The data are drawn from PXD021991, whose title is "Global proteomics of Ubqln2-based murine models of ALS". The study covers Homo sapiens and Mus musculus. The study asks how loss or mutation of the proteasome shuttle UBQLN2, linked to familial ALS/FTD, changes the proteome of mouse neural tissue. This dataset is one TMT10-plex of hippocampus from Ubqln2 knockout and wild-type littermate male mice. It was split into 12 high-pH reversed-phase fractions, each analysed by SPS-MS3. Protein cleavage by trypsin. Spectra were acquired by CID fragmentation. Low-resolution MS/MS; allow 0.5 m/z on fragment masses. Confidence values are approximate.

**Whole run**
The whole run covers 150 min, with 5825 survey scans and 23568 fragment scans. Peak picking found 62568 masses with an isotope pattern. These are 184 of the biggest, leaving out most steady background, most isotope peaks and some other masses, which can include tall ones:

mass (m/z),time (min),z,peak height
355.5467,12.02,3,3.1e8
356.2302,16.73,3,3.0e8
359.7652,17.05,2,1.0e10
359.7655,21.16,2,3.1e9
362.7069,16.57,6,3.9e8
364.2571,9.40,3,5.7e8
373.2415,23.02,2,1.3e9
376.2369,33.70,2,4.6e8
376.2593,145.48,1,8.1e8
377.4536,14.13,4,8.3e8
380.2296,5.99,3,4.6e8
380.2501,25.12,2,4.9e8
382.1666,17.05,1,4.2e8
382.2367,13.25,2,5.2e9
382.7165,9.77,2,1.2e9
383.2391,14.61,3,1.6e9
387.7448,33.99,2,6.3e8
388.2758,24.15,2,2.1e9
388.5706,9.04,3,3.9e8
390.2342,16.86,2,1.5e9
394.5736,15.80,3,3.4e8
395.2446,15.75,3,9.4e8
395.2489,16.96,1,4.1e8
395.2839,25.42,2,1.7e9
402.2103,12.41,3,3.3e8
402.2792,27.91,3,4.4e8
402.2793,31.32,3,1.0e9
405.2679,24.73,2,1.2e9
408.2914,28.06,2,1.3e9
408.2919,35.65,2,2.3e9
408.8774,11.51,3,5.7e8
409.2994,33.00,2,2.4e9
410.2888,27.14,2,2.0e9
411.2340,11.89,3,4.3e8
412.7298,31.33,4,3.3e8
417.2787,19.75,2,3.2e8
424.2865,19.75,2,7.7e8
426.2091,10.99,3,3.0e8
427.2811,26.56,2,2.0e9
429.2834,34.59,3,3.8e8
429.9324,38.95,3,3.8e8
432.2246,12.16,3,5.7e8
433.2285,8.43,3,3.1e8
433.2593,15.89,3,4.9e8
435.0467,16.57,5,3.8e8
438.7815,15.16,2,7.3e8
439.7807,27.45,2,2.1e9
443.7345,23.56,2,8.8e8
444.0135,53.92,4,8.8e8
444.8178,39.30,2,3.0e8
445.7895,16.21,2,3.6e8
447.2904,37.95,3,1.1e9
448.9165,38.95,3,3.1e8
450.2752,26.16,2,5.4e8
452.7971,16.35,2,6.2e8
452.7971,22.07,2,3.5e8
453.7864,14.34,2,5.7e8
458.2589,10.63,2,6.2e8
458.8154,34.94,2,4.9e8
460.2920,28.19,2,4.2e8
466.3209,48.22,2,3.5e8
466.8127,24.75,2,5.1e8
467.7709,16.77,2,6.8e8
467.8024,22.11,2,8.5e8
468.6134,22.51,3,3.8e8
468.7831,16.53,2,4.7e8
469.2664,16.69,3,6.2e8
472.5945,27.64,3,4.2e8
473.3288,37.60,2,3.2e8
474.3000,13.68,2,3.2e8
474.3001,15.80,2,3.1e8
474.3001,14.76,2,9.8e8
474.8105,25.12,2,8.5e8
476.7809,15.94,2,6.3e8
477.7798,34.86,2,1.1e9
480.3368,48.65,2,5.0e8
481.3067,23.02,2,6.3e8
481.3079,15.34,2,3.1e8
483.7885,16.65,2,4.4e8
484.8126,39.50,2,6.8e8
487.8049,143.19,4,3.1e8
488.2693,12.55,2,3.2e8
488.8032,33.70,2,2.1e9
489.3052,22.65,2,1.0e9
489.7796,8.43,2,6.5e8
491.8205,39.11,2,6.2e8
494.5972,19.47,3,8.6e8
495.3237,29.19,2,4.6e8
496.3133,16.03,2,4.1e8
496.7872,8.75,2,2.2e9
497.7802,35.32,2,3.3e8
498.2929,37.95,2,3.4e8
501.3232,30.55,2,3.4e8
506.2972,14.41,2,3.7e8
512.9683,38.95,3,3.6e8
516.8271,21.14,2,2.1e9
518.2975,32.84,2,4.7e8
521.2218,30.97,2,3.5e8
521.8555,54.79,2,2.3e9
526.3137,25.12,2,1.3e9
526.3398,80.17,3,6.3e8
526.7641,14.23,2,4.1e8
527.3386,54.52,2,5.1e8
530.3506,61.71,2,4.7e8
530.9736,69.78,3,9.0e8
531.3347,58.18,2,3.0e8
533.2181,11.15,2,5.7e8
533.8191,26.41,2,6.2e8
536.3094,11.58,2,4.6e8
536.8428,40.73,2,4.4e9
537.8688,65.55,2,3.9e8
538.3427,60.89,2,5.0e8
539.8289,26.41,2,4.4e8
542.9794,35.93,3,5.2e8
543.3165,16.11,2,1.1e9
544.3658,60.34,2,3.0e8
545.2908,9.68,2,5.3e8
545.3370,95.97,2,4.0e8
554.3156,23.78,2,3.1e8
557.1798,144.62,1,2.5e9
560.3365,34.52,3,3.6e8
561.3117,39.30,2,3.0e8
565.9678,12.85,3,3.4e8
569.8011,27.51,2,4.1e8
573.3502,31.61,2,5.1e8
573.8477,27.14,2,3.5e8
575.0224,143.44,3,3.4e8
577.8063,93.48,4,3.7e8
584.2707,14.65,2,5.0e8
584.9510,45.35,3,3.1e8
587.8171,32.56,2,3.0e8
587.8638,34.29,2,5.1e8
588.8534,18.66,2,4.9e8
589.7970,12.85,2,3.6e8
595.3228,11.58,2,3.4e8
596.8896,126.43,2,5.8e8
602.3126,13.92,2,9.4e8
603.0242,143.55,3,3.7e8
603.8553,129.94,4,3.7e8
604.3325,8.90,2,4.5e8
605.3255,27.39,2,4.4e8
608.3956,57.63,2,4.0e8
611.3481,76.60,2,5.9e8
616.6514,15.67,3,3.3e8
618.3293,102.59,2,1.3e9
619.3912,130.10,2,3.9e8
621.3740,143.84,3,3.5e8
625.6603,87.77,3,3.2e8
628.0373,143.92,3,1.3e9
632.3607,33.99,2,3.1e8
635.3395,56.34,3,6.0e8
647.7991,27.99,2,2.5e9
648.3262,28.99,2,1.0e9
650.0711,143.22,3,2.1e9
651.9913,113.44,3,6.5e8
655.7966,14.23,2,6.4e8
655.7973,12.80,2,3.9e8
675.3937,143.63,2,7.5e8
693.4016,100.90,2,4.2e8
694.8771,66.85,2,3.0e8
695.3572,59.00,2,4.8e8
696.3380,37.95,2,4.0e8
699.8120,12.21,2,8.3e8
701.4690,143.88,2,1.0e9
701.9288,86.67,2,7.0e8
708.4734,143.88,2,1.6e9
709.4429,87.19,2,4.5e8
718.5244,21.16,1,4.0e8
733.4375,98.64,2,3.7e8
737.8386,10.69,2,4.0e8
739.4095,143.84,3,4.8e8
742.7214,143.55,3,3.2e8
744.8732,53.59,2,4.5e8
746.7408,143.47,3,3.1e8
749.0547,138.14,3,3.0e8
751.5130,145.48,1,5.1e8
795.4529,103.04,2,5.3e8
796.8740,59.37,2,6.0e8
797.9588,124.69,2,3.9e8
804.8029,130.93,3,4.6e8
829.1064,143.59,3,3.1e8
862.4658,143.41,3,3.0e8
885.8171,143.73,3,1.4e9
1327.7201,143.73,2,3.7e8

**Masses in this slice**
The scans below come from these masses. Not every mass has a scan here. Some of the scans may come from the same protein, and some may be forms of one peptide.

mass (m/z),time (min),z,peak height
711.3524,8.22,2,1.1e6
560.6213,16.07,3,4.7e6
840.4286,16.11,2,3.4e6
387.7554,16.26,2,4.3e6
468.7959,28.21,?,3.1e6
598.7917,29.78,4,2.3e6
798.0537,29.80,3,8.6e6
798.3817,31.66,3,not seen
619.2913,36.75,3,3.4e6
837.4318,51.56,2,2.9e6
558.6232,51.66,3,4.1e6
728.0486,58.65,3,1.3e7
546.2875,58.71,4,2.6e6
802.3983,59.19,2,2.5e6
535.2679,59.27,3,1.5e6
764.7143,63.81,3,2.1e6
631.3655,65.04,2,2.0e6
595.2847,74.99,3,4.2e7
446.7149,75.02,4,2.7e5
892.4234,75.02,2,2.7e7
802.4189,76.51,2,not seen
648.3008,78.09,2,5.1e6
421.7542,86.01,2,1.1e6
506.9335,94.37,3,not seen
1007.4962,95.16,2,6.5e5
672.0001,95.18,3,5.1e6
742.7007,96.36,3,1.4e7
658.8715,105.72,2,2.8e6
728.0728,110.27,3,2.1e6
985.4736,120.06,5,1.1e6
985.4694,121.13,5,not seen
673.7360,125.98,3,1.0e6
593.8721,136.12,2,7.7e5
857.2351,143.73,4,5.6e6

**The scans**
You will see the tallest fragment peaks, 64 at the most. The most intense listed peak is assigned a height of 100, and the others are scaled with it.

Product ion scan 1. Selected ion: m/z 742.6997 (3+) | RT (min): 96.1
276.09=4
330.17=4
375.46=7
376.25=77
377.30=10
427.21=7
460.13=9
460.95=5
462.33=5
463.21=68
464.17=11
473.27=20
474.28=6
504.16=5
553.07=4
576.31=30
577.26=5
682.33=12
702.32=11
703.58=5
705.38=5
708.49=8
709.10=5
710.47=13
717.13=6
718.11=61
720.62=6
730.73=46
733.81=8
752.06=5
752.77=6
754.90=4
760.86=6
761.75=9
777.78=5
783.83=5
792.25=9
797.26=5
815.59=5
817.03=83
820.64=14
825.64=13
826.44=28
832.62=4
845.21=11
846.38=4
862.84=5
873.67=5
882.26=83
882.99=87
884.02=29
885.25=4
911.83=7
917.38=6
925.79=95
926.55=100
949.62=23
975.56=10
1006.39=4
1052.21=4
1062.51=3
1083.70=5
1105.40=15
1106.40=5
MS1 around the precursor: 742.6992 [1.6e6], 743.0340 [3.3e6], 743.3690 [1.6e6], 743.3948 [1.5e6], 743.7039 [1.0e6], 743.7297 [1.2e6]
Ion assignments: 376.25: y1, 377.30: y1 isotope, 463.21: y2, 464.17: y2 isotope, 576.31: y3, 577.26: y3 isotope, 682.33: b10^2, 705.38: y4, 718.11: b11^2, 761.75: b12^2, 792.25: y5, 817.03: b13-18^2, 825.64: b13^2, 882.26: b14^2, 925.79: b15^2, 1006.39: b7, 1105.40: b8, 1106.40: b8 isotope
Interpretation: [+229.1629]-DSC[+57.0215]EDIGVEEASELSK[+229.1629]
How sure: 0.99
Protein: Adenylate cyclase type 9 (Adcy9, P51830)

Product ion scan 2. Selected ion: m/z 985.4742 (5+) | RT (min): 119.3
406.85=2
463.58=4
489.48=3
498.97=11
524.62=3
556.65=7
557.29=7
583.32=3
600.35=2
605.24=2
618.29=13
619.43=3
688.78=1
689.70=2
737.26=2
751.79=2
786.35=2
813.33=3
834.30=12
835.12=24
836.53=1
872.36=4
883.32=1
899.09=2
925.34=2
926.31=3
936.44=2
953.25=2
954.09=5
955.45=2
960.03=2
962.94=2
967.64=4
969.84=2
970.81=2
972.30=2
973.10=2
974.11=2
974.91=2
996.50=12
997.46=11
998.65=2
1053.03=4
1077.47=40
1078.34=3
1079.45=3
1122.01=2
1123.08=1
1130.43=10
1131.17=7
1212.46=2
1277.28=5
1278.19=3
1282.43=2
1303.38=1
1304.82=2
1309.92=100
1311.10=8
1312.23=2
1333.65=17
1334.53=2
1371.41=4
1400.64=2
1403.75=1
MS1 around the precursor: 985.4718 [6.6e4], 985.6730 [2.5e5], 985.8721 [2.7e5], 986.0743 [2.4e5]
Ion assignments: 498.97: y6^2 or b8^2, 600.35: b4-18, 618.29: b4, 619.43: b4 isotope, 834.30: y13^2, 925.34: b7, 996.50: y6 or b8, 1309.92: y32^3, 1333.65: y33^3
Interpretation: [+229.1629]-TASEPPLAPPVSEEEDEEEEEEEDDNEPPPVIAPRPEHTK[+229.1629] via the M+1 peak
How sure: 0.90
Protein: Serine/threonine-protein kinase PAK 3 (Pak3, Q61036)

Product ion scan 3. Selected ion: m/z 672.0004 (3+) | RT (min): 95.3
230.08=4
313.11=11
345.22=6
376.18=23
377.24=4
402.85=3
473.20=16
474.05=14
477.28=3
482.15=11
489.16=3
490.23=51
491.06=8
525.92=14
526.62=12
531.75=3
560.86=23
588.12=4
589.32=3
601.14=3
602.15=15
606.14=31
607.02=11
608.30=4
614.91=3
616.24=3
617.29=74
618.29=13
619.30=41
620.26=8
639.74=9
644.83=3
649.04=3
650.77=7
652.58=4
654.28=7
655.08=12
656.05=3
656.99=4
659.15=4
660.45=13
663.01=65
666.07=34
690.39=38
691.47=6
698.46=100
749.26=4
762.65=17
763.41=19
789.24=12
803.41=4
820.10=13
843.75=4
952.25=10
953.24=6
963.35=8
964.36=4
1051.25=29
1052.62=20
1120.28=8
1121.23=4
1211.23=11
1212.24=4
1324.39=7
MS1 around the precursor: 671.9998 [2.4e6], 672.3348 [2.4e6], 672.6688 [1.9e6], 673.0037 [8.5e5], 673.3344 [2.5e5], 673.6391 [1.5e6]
Ion assignments: 345.22: b1, 376.18: y1, 377.24: y1 isotope, 473.20: y2-17 or y6-18^2, 482.15: y6^2, 490.23: y2, 491.06: y2 isotope, 526.62: b7^2, 531.75: y7^2, 606.14: b8^2, 619.30: y3, 620.26: y3 isotope, 663.01: b9^2, 666.07: precursor-18^3, 690.39: y4, 691.47: y4 isotope, 698.46: b10^2, 762.65: b11^2, 789.24: b5, 803.41: y5, 820.10: b12^2, 952.25: b6, 953.24: b6 isotope, 963.35: y6, 964.36: y6 isotope, 1051.25: b7, 1324.39: b9
Interpretation: [+229.1629]-N[+0.9840]DEAEYVC[+57.0215]IAENK[+229.1629]
How sure: 0.98
Protein: Neural cell adhesion molecule 1 (Ncam1, P13595)

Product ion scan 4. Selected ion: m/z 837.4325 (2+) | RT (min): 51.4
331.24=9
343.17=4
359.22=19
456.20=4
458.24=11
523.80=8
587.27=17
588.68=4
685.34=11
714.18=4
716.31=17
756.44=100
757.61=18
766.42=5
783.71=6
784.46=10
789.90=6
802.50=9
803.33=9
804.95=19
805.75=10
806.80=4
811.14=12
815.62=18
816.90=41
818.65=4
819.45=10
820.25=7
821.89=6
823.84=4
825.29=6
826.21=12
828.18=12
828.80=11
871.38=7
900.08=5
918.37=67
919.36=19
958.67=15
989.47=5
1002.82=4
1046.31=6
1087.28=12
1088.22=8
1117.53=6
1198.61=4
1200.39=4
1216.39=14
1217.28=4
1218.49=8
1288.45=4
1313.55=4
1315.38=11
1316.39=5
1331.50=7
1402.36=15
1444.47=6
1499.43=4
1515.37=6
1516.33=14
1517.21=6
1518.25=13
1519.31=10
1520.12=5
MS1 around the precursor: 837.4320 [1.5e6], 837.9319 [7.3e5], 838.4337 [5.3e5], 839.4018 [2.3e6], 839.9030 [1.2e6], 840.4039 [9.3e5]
Ion assignments: 331.24: a1, 343.17: y3, 359.22: b1, 456.20: y4, 458.24: b2, 587.27: b3, 685.34: y7, 716.31: b4, 756.44: y8, 757.61: y8 isotope, 803.33: b5, 828.18: precursor-18^2, 871.38: y9, 918.37: b6, 919.36: b6 isotope, 958.67: y10, 989.47: b7, 1046.31: b8, 1087.28: y11, 1088.22: y11 isotope, 1117.53: b9, 1198.61: y12-18, 1200.39: b10-18, 1216.39: y12, 1217.28: y12 isotope, 1218.49: b10, 1313.55: b11-18, 1315.38: y13, 1316.39: y13 isotope, 1331.50: b11
Interpretation: [+229.1629]-EVEESDAGATLAPR
How sure: 0.99
Protein: PH and SEC7 domain-containing protein 1 (Psd, Q5DTT2)

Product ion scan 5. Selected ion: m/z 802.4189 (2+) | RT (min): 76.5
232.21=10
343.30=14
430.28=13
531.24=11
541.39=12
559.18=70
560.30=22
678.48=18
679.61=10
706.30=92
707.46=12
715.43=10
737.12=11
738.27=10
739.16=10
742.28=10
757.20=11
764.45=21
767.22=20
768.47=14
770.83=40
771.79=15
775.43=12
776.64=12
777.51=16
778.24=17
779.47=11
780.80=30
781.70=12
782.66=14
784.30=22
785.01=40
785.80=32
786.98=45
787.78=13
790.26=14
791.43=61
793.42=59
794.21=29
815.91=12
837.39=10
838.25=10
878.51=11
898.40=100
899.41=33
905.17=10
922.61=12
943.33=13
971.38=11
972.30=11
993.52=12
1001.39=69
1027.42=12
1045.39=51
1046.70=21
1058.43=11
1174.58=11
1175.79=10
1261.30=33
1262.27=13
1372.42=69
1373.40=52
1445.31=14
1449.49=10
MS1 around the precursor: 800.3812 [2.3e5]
Ion assignments: 232.21: y2, 343.30: b1, 430.28: b2, 531.24: a3, 541.39: b3-18, 559.18: b3, 560.30: b3 isotope, 706.30: b4, 707.46: b4 isotope, 775.43: a5, 784.30: y8-17, 793.42: precursor-18^2, 898.40: y9, 899.41: y9 isotope, 971.38: b7, 1027.42: y10-18, 1045.39: y10, 1058.43: b8, 1174.58: y11, 1261.30: y12, 1262.27: y12 isotope, 1372.42: b11, 1373.40: b11 isotope
Interpretation: [+229.1629]-LSEFPPASQADGR
How sure: 0.99
Protein: Isoform 2 of Sodium/potassium/calcium exchanger 2 (Slc24a2, Q8BUN9-2) (or a close relative)

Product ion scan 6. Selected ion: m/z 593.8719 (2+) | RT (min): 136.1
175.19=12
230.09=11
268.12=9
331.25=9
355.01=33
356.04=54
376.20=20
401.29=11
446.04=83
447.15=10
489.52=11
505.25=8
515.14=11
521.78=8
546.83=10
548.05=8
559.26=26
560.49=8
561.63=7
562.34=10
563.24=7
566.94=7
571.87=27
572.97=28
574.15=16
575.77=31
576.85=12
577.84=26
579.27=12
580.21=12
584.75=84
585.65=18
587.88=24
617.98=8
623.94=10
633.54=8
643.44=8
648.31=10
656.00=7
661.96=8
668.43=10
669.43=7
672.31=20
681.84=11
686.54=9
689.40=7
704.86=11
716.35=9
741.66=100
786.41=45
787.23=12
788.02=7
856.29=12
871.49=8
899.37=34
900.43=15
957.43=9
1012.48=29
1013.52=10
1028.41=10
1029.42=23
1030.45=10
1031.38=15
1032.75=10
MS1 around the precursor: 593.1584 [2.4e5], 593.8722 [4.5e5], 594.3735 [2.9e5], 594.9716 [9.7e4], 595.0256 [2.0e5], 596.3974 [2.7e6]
Ion assignments: 175.19: y1, 331.25: b1, 401.29: y3, 446.04: b2, 447.15: b2 isotope, 515.14: y4, 559.26: b3, 584.75: precursor-18^2, 672.31: b4, 741.66: y6, 786.41: b5, 787.23: b5 isotope, 856.29: y7, 899.37: b6, 900.43: b6 isotope, 1012.48: b7, 1013.52: b7 isotope
Interpretation: [+229.1629]-TDLLNIIR
How sure: 0.99
Protein: Telomeric repeat-binding factor 2 (Terf2, O35144)

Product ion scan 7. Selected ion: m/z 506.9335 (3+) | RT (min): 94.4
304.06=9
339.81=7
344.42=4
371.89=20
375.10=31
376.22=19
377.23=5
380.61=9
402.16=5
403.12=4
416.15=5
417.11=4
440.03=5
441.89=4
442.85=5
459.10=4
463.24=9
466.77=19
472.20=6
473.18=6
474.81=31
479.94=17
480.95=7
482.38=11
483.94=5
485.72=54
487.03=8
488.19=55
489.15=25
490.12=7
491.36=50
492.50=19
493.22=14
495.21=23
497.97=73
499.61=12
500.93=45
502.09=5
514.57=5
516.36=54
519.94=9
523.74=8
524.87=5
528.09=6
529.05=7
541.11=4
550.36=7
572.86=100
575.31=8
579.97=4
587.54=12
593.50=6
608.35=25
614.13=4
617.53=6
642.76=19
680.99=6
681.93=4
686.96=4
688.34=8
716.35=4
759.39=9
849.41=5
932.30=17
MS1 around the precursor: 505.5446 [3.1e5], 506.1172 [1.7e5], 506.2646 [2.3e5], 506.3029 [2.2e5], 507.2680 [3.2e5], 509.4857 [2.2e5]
Ion assignments: 304.06: y2, 375.10: y3, 402.16: b5^2, 416.15: y7^2, 466.77: b6^2, 488.19: y4, 489.15: y4 isotope, 500.93: precursor-18^3, 516.36: b7^2, 572.86: b8^2, 575.31: b3, 608.35: b9^2, 688.34: b4, 716.35: y6, 932.30: b6
Interpretation: [+229.1629]-ETDIDEVLAER
How sure: 0.99
Protein: PH and SEC7 domain-containing protein 1 (Psd, Q5DTT2)

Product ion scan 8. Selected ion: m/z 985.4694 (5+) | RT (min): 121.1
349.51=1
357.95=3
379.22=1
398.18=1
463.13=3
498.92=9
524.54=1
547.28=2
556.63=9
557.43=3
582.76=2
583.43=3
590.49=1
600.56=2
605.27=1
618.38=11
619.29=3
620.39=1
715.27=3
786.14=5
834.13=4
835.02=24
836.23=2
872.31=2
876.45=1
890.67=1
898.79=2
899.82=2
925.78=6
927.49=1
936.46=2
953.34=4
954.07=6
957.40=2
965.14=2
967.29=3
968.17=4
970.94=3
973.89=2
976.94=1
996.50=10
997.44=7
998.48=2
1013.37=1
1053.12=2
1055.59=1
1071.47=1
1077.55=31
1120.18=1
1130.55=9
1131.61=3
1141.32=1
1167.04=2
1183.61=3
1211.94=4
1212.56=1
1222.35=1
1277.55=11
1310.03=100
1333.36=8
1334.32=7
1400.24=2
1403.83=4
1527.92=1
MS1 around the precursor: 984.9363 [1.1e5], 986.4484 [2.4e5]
Ion assignments: 498.92: b8^2, 583.43: y8^2, 618.38: b4, 619.29: b4 isotope, 715.27: b5, 835.02: y13^2, 996.50: b8, 1077.55: y7-17, 1277.55: y31^3, 1310.03: y32^3, 1403.83: y35^3
Interpretation: [+229.1629]-TASEPPLAPPVSEEEDEEEEEEEDDNEPPPVIAPR[+0.9840]PEHTK[+229.1629]
How sure: 0.30
Competing matches: [+229.1629]-TASEPPLAPPVSEEEDEEEEEEEDDN[+0.9840]EPPPVIAPRPEHTK[+229.1629] (confidence 0.15)
The peaks do not settle the modification site.
Protein: Serine/threonine-protein kinase PAK 3 (Pak3, Q61036), if the peptide is right

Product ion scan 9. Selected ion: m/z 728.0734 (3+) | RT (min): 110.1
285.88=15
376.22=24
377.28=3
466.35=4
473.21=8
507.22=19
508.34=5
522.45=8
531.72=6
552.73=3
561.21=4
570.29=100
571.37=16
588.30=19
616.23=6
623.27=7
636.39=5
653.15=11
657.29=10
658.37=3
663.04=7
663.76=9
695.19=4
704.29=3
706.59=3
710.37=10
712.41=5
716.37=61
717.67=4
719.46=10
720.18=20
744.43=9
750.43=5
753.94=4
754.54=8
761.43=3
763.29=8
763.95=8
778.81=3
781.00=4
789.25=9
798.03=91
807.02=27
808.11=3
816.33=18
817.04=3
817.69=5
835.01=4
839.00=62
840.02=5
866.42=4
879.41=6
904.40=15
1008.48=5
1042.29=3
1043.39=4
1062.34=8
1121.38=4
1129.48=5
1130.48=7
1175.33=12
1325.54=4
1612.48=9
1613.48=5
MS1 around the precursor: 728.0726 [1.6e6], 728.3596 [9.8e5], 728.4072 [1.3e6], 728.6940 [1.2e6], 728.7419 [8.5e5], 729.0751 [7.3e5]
Ion assignments: 285.88: y3^2, 376.22: y1, 377.28: y1 isotope, 570.29: y3, 571.37: y3 isotope, 588.30: a4, 616.23: b4, 657.29: y4, 658.37: y4 isotope, 663.76: b11^2, 720.18: b12^2, 744.43: y5, 754.54: b13-18^2, 763.29: b13^2, 798.03: b14-18^2, 807.02: b14^2, 816.33: b6, 904.40: b16^2, 1042.29: b8, 1129.48: b9, 1325.54: b11
Interpretation: [+229.1629]-SPSDLSPESPVLSSPPK[+229.1629]
How sure: 0.99
Protein: Stathmin-3 (Stmn3, O70166)

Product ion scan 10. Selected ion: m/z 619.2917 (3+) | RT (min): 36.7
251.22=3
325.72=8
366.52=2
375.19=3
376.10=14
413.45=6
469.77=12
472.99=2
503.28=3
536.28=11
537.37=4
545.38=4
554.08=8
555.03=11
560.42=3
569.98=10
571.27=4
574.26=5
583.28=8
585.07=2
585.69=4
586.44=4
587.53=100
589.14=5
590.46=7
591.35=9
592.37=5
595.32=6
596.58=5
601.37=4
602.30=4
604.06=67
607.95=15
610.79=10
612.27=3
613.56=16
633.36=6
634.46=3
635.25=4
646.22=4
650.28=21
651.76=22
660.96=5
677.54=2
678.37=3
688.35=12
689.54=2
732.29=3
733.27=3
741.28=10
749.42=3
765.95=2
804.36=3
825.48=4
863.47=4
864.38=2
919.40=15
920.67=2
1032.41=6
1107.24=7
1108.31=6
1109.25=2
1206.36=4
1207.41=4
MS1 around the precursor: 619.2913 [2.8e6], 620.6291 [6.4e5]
Ion assignments: 376.10: y1, 536.28: y2, 537.37: y2 isotope, 554.08: b8^2, 604.06: b3 or b9^2, 613.56: precursor-18^3, 650.28: y3, 651.76: b10-18^2, 741.28: b11^2, 749.42: y4, 1107.24: b8, 1108.31: b8 isotope, 1206.36: b9
Interpretation: [+229.1629]-DC[+57.0215]VDGSDEVNC[+57.0215]K[+229.1629]
How sure: 0.99
Protein: Very low-density lipoprotein receptor (Vldlr, P98156)

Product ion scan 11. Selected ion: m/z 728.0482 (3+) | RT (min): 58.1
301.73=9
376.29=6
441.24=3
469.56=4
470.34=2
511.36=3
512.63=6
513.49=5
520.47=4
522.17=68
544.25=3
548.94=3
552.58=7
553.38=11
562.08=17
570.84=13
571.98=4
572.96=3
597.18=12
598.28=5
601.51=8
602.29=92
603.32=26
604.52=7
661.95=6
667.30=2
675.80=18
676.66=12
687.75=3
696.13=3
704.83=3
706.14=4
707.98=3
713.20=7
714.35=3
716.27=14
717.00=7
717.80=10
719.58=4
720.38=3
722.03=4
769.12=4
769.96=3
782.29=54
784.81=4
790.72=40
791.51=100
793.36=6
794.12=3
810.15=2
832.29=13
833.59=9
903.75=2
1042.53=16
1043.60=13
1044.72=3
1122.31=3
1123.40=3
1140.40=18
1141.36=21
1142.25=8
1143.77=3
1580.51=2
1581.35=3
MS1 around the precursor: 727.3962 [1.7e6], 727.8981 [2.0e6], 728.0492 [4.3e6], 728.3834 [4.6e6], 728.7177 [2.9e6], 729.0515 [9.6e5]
Ion assignments: 301.73: y3^2, 376.29: y1, 469.56: b6^2, 522.17: y7^2, 562.08: b8-18^2 or b8-17^2, 570.84: b8^2, 597.18: b3, 598.28: b3 isotope, 602.29: y3, 603.32: y3 isotope, 675.80: b10^2, 713.20: y4-18, 717.80: b11-17^2 or b11-18^2, 782.29: b12-18^2 or b12-17^2, 790.72: b12^2, 793.36: y12^2, 832.29: y5, 903.75: b14^2, 1042.53: y7, 1043.60: y7 isotope, 1123.40: b8-17, 1140.40: b8, 1580.51: b12, 1581.35: b12 isotope
Interpretation: [+229.1629]-HTEPN[+0.9840]ETTPLTEPEK[+229.1629]
How sure: 0.90
Protein: a variant or close relative of Neural cell adhesion molecule 1 (Ncam1, P13595)

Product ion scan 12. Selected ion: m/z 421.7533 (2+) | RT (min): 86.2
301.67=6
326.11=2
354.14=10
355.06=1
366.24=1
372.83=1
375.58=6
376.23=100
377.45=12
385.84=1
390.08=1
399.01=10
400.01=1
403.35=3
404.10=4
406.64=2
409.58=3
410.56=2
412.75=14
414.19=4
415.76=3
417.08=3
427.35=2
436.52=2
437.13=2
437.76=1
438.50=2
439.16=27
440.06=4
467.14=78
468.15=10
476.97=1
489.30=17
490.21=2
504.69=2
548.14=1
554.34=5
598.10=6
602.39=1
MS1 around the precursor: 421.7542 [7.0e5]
Ion assignments: -
Interpretation: no confident match

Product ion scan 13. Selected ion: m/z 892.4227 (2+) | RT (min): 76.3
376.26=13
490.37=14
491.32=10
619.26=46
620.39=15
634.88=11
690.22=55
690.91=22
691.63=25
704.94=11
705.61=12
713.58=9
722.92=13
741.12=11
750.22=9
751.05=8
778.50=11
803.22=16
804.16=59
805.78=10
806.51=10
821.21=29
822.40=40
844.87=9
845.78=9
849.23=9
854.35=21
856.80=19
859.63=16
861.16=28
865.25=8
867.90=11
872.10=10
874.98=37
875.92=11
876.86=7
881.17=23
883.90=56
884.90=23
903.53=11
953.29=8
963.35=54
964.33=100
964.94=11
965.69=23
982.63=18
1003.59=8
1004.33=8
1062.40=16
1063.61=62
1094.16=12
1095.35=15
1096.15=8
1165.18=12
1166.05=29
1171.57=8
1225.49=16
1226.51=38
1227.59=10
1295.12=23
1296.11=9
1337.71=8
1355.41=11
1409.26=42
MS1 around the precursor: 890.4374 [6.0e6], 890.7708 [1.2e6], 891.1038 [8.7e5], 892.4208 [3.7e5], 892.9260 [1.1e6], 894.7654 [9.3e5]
Relative to scan 3, the neutral mass is about 230.15 Da lighter. Shared peaks include that scan's y1, y3, y4 and y6. Moved by the same mass: scan 3's b7 to 821.21, b9 to 1094.16.
Ion assignments: 376.26: y1, 619.26: y3, 620.39: y3 isotope, 690.22: y4, 803.22: b7-18 or y5, 804.16: b7-17, 821.21: b7, 963.35: y6, 1062.40: y7, 1094.16: b9, 1225.49: y8, 1337.71: y9-17
Interpretation: NDEAEYVC[+57.0215]IAENK[+229.1629]
How sure: 0.99
Protein: Neural cell adhesion molecule 1 (Ncam1, P13595)

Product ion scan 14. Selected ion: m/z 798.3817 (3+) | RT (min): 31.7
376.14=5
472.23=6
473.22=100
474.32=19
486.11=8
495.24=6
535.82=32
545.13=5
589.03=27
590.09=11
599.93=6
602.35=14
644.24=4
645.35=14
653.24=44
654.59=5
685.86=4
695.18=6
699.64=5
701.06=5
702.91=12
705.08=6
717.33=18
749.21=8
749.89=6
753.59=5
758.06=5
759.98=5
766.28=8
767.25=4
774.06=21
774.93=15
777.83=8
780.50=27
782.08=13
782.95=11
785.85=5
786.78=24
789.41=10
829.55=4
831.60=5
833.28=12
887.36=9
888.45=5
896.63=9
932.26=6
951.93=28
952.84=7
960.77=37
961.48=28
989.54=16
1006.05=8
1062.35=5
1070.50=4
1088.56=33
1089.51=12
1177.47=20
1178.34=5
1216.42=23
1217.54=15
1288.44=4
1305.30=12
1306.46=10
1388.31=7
Ion assignments: 376.14: y1, 473.22: y2, 474.32: y2 isotope, 495.24: b9^2, 535.82: b10-18^2, 599.93: b11-18^2, 602.35: y3, 644.24: y9-18^2, 645.35: b5, 653.24: y9^2, 685.86: b13-18^2, 702.91: y10^2, 717.33: y4, 753.59: y11^2, 782.08: y12^2, 887.36: b16-18^2, 896.63: b16^2, 951.93: b17-18^2, 960.77: b17^2, 989.54: b9, 1062.35: y7, 1070.50: b10-18, 1088.56: b10, 1089.51: b10 isotope, 1177.47: y8, 1178.34: y8 isotope, 1216.42: b11, 1217.54: b11 isotope, 1305.30: y9, 1306.46: y9 isotope
Interpretation: [+229.1629]-SEAGAEGGTVQN[+0.9840]GC[+57.0215]QDEPK[+229.1629]
How sure: 0.95
Protein: Adenylate cyclase type 9 (Adcy9, P51830)

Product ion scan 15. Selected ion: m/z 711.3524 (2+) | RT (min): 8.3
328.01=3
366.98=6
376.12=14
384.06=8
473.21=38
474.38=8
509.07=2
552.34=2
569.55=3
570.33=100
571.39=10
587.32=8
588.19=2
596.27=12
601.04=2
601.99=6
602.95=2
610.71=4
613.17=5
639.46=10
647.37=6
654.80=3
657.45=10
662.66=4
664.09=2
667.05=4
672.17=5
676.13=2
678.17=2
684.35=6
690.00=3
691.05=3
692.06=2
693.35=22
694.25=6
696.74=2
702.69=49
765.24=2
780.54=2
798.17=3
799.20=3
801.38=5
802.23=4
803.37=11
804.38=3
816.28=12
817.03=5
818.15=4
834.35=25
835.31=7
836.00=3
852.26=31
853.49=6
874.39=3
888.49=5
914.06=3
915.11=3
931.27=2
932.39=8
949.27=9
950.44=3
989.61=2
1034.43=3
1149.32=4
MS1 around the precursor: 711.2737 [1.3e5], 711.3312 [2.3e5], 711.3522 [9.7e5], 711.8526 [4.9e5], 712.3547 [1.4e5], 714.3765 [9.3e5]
Ion assignments: 376.12: y1, 473.21: y2, 474.38: y2 isotope, 552.34: y3-18, 570.33: y3, 571.39: y3 isotope, 657.45: y4, 702.69: precursor-18^2, 765.24: b8, 801.38: y6, 834.35: b9-18, 835.31: b9-18 isotope, 852.26: b9, 888.49: y7, 931.27: b10-18, 949.27: b10, 950.44: b10 isotope
Interpretation: TSEDTSSGSPPK[+229.1629]
How sure: 0.99
Protein: Apoptosis inhibitor 5 (Api5, O35841)

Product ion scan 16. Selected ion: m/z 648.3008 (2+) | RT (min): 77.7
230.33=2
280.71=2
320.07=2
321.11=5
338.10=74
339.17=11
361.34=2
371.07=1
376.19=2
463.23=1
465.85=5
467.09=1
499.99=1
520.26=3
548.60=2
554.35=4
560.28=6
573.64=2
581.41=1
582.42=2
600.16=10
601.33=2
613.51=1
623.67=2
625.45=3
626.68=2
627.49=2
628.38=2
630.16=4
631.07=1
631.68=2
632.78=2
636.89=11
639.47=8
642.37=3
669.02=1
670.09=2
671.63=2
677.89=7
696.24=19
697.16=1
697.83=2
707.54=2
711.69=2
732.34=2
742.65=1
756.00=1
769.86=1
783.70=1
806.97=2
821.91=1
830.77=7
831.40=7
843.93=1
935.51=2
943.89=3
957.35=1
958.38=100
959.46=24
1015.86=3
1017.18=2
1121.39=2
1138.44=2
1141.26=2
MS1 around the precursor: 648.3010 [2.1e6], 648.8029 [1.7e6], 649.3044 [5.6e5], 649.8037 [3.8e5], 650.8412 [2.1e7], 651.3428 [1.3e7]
Ion assignments: 321.11: y2-17, 338.10: y2, 600.16: y4, 601.33: y4 isotope, 639.47: precursor-18^2, 696.24: b4, 935.51: y7, 958.38: b6, 959.46: b6 isotope
Interpretation: [+229.1629]-MGYDFDYR
How sure: 0.95
Protein: Adenylate cyclase type 9 (Adcy9, P51830)

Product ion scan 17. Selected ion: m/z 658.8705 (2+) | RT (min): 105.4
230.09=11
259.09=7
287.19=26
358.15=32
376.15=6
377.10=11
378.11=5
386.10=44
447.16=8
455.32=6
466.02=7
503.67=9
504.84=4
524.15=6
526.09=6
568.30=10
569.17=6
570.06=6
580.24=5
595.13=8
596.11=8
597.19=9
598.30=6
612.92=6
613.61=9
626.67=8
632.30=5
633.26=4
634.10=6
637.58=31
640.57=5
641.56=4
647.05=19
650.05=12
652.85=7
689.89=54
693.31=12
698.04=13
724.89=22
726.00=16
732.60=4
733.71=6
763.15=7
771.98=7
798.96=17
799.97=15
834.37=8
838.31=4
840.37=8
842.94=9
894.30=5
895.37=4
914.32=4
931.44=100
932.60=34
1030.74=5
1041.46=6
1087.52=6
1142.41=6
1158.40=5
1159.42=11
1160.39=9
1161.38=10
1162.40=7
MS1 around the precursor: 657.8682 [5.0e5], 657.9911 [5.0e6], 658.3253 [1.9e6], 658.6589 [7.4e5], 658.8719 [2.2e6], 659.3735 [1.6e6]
Ion assignments: 259.09: a1, 287.19: b1, 358.15: a2, 386.10: b2, 455.32: a3, 580.24: b4, 650.05: precursor-18^2, 693.31: b5, 834.37: y7, 840.37: b6, 914.32: y8-17, 931.44: y8, 932.60: y8 isotope, 1142.41: b9
Interpretation: [+229.1629]-GVPPLFC[+57.0215]AAR
How sure: 0.98
Protein: Protein TANC1 (Tanc1, Q0VGY8)

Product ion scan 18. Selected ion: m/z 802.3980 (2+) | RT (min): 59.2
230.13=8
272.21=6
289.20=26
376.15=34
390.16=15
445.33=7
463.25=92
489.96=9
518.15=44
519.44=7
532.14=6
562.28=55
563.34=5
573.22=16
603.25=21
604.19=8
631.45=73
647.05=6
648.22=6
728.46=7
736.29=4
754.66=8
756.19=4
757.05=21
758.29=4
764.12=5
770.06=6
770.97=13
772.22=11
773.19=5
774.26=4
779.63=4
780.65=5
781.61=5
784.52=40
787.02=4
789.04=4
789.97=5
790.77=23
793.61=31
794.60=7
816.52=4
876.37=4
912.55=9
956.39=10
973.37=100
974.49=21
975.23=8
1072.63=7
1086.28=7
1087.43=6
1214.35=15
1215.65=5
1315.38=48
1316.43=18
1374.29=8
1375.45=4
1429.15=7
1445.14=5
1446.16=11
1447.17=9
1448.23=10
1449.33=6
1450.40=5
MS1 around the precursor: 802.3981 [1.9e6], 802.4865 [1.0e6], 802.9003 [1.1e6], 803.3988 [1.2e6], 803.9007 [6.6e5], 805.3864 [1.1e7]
Ion assignments: 272.21: y2-17, 289.20: y2, 390.16: b1, 489.96: a2, 518.15: b2, 532.14: y4, 603.25: a3, 631.45: b3, 728.46: b4, 793.61: precursor-18^2, 876.37: y7, 912.55: b6, 956.39: y8-17, 973.37: y8, 974.49: y8 isotope, 1072.63: b7, 1214.35: y10, 1315.38: b9, 1316.43: b9 isotope
Interpretation: [+229.1629]-C[+57.0215]QIPALC[+57.0215]QDNR
How sure: 0.99
Protein: Protein TANC1 (Tanc1, Q0VGY8)

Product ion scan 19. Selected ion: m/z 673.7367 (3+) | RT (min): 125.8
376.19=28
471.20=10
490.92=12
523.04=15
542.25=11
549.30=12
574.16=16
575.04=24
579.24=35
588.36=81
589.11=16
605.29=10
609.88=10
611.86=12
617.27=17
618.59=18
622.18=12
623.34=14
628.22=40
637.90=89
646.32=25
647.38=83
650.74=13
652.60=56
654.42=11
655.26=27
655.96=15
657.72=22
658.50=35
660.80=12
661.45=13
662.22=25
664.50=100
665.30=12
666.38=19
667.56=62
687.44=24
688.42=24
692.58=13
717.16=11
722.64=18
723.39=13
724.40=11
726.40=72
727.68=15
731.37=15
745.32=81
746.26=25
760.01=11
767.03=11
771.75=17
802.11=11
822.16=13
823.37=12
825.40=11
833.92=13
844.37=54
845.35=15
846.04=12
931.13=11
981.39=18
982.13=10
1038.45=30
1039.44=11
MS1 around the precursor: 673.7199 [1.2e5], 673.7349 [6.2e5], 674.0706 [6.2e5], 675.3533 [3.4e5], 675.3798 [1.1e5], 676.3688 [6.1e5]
Ion assignments: 471.20: b2, 542.25: b3, 579.24: b10-18^2, 588.36: b10^2, 637.90: b11^2, 646.32: y6, 647.38: y13^2, 655.26: b4, 667.56: precursor-18^3, 687.44: b12^2, 726.40: b5, 745.32: y7, 746.26: y7 isotope, 844.37: y8, 845.35: y8 isotope, 981.39: y9, 1038.45: b9, 1039.44: b9 isotope
Interpretation: [+229.1629]-QLALAPGGTHVVALVSTR
How sure: 0.99
Protein: WD repeat-containing protein 81 (Wdr81, Q5ND34)

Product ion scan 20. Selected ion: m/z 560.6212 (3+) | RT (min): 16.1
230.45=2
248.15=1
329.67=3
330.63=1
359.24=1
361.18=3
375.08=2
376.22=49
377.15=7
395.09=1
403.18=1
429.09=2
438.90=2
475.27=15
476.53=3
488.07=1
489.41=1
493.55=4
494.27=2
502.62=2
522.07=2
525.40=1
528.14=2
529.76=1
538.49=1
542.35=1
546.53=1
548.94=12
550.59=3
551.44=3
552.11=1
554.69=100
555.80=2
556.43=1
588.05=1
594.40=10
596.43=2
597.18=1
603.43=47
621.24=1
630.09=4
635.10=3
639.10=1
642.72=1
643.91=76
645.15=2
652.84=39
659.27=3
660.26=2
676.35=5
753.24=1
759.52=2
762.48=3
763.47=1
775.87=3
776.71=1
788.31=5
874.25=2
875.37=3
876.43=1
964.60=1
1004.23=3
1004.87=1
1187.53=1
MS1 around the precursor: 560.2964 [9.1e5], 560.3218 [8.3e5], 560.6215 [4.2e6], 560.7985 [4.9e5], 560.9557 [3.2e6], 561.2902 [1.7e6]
Ion assignments: 376.22: y1, 377.15: y1 isotope, 429.09: b6-18^2, 475.27: y2, 554.69: precursor-18^3, 594.40: b9-18^2, 603.43: b9^2, 643.91: b10-18^2, 652.84: b10^2, 659.27: b4, 660.26: b4 isotope, 676.35: y4, 788.31: b5, 875.37: b6, 876.43: b6 isotope
Interpretation: [+229.1629]-QGDEESENSVK[+229.1629]
How sure: 0.99
Protein: Adenylate cyclase type 9 (Adcy9, P51830)

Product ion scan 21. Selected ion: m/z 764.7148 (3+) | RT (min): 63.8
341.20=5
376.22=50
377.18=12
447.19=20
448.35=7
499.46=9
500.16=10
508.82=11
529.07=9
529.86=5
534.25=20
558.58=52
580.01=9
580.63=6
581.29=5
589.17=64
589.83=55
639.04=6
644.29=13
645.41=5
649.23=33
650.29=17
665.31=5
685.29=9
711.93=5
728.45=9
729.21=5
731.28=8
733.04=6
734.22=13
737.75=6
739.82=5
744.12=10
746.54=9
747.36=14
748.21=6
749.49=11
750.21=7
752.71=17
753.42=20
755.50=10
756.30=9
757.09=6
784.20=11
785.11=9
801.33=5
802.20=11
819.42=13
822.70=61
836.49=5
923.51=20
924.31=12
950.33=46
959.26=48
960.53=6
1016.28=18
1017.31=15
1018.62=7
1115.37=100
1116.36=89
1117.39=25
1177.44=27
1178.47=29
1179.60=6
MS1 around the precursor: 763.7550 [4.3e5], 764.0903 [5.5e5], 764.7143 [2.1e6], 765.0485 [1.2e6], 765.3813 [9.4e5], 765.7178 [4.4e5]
Ion assignments: 376.22: y1, 377.18: y1 isotope, 447.19: y2, 448.35: y2 isotope, 534.25: y3, 589.17: y10^2, 649.23: y4, 685.29: b4, 728.45: b12-18^2, 747.36: y13^2, 801.33: y6-18, 819.42: y6, 822.70: b14^2, 923.51: b16^2, 959.26: b17^2, 1016.28: b7, 1115.37: b8, 1116.36: b8 isotope, 1177.44: y10
Interpretation: [+229.1629]-ENPDDSEVPSSSGIDSAK[+229.1629]
How sure: 0.99
Protein: General transcription factor IIIC, polypeptide 3 (Gtf3c3, Q3TMP1)

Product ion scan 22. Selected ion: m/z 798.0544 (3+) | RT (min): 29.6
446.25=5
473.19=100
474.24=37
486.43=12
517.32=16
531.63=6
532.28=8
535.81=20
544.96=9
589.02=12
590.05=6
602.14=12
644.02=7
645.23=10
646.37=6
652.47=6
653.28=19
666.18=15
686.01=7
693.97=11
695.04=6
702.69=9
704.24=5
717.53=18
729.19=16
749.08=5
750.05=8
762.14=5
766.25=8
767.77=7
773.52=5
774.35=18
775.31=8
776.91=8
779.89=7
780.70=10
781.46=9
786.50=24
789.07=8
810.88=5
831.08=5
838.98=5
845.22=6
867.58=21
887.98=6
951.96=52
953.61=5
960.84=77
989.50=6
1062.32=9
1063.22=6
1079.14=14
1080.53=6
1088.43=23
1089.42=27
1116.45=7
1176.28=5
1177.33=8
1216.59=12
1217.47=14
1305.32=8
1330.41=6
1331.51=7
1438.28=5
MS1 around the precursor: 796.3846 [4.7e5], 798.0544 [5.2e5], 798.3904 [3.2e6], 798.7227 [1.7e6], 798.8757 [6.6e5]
Against scan 14, this peptide measures about 0.98 Da lighter. Recurring here: scan 14's b11, b17^2, y2, y3, y4, y7, y9^2 and y10^2.
Ion assignments: 446.25: b2, 473.19: y2, 474.24: y2 isotope, 486.43: b9-18^2, 517.32: b3, 535.81: b10-18^2, 544.96: b10^2, 589.02: y8^2, 602.14: y3, 645.23: b5, 653.28: y9^2, 666.18: b12^2, 702.69: y10^2, 717.53: y4, 774.35: b6 or b14^2, 845.22: y5, 960.84: b17^2, 989.50: b9, 1062.32: y7, 1063.22: y7 isotope, 1088.43: b10, 1216.59: b11, 1330.41: b12
Interpretation: [+229.1629]-SEAGAEGGTVQNGC[+57.0215]QDEPK[+229.1629]
How sure: 0.99
Protein: Adenylate cyclase type 9 (Adcy9, P51830)

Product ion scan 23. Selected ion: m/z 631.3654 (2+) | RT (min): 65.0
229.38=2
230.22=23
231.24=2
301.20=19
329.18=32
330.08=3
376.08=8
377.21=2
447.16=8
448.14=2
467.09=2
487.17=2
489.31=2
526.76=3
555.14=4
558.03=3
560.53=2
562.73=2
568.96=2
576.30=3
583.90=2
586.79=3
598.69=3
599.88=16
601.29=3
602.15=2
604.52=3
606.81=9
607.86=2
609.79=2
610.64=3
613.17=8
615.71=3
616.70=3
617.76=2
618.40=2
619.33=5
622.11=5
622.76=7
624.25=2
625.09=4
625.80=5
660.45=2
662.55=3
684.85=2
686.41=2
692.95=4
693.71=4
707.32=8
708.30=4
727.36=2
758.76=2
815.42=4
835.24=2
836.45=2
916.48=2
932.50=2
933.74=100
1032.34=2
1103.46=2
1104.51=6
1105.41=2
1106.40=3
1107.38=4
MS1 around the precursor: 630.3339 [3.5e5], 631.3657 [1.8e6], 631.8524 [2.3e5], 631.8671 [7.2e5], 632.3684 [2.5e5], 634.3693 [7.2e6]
Ion assignments: 301.20: a1, 329.18: b1, 376.08: y1, 377.21: y1 isotope, 447.16: y2, 448.14: y2 isotope, 555.14: b3, 576.30: y3, 686.41: b4, 707.32: y4, 708.30: y4 isotope, 815.42: b5, 933.74: y6
Interpretation: [+229.1629]-VPEMEAK[+229.1629]
How sure: 0.99
Protein: Testis-expressed protein 2 (Tex2, Q6ZPJ0)

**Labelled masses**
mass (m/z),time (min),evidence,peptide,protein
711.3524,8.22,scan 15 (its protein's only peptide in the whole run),TSEDTSSGSPPK[+229.1629],Api5 (rests on one peptide)
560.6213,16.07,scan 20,[+229.1629]-QGDEESENSVK[+229.1629],Adcy9
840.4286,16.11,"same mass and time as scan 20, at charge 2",[+229.1629]-QGDEESENSVK[+229.1629],Adcy9
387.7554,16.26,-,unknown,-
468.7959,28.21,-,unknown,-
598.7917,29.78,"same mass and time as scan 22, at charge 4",[+229.1629]-SEAGAEGGTVQNGC[+57.0215]QDEPK[+229.1629],Adcy9
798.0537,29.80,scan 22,[+229.1629]-SEAGAEGGTVQNGC[+57.0215]QDEPK[+229.1629],Adcy9
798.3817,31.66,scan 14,[+229.1629]-SEAGAEGGTVQN[+0.9840]GC[+57.0215]QDEPK[+229.1629],Adcy9
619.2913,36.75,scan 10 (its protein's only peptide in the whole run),[+229.1629]-DC[+57.0215]VDGSDEVNC[+57.0215]K[+229.1629],Vldlr (rests on one peptide)
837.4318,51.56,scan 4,[+229.1629]-EVEESDAGATLAPR,Psd
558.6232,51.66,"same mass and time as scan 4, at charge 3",[+229.1629]-EVEESDAGATLAPR,Psd
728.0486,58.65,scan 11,[+229.1629]-HTEPN[+0.9840]ETTPLTEPEK[+229.1629],a variant or close relative of Ncam1
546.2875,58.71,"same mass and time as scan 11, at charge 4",[+229.1629]-HTEPN[+0.9840]ETTPLTEPEK[+229.1629],a variant or close relative of Ncam1
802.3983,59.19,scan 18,[+229.1629]-C[+57.0215]QIPALC[+57.0215]QDNR,Tanc1
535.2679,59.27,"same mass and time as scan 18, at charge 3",[+229.1629]-C[+57.0215]QIPALC[+57.0215]QDNR,Tanc1
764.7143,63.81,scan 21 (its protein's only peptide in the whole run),[+229.1629]-ENPDDSEVPSSSGIDSAK[+229.1629],Gtf3c3 (rests on one peptide)
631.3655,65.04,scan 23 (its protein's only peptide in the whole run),[+229.1629]-VPEMEAK[+229.1629],Tex2 (rests on one peptide)
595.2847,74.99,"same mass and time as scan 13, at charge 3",NDEAEYVC[+57.0215]IAENK[+229.1629],Ncam1
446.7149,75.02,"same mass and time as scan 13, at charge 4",NDEAEYVC[+57.0215]IAENK[+229.1629],Ncam1
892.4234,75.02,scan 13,NDEAEYVC[+57.0215]IAENK[+229.1629],Ncam1
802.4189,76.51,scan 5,[+229.1629]-LSEFPPASQADGR,Slc24a2 (or a close relative)
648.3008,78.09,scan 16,[+229.1629]-MGYDFDYR,Adcy9
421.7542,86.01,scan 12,unknown,-
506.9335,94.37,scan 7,[+229.1629]-ETDIDEVLAER,Psd
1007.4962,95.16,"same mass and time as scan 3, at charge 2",[+229.1629]-N[+0.9840]DEAEYVC[+57.0215]IAENK[+229.1629],Ncam1
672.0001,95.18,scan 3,[+229.1629]-N[+0.9840]DEAEYVC[+57.0215]IAENK[+229.1629],Ncam1
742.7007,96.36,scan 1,[+229.1629]-DSC[+57.0215]EDIGVEEASELSK[+229.1629],Adcy9
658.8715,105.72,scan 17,[+229.1629]-GVPPLFC[+57.0215]AAR,Tanc1
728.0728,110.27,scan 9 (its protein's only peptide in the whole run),[+229.1629]-SPSDLSPESPVLSSPPK[+229.1629],Stmn3 (rests on one peptide)
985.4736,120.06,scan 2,[+229.1629]-TASEPPLAPPVSEEEDEEEEEEEDDNEPPPVIAPRPEHTK[+229.1629] via the M+1 peak,Pak3
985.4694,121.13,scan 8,[+229.1629]-TASEPPLAPPVSEEEDEEEEEEEDDNEPPPVIAPR[+0.9840]PEHTK[+229.1629] (only a guess),"Pak3, if the peptide is right"
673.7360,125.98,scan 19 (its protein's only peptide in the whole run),[+229.1629]-QLALAPGGTHVVALVSTR,Wdr81 (rests on one peptide)
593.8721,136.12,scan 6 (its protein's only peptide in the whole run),[+229.1629]-TDLLNIIR,Terf2 (rests on one peptide)
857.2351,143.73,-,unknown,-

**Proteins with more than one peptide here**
- Scans 1, 14, 16, 20 and 22: 4 peptides of Adenylate cyclase type 9 (Adcy9, P51830). These scans cover residues 349-359, 641-659, 1219-1226 and 1331-1346 of its 1353 residues.
- Scans 3, 11 and 13: 2 peptides of Neural cell adhesion molecule 1 (Ncam1, P13595) or of its close relatives.
- Scans 4 and 7: 2 peptides of PH and SEC7 domain-containing protein 1 (Psd, Q5DTT2). These scans cover residues 297-307 and 483-496 of its 1024 residues.
- Scans 17 and 18: 2 peptides of Protein TANC1 (Tanc1, Q0VGY8). These scans cover residues 1109-1118 and 1803-1813 of its 1856 residues.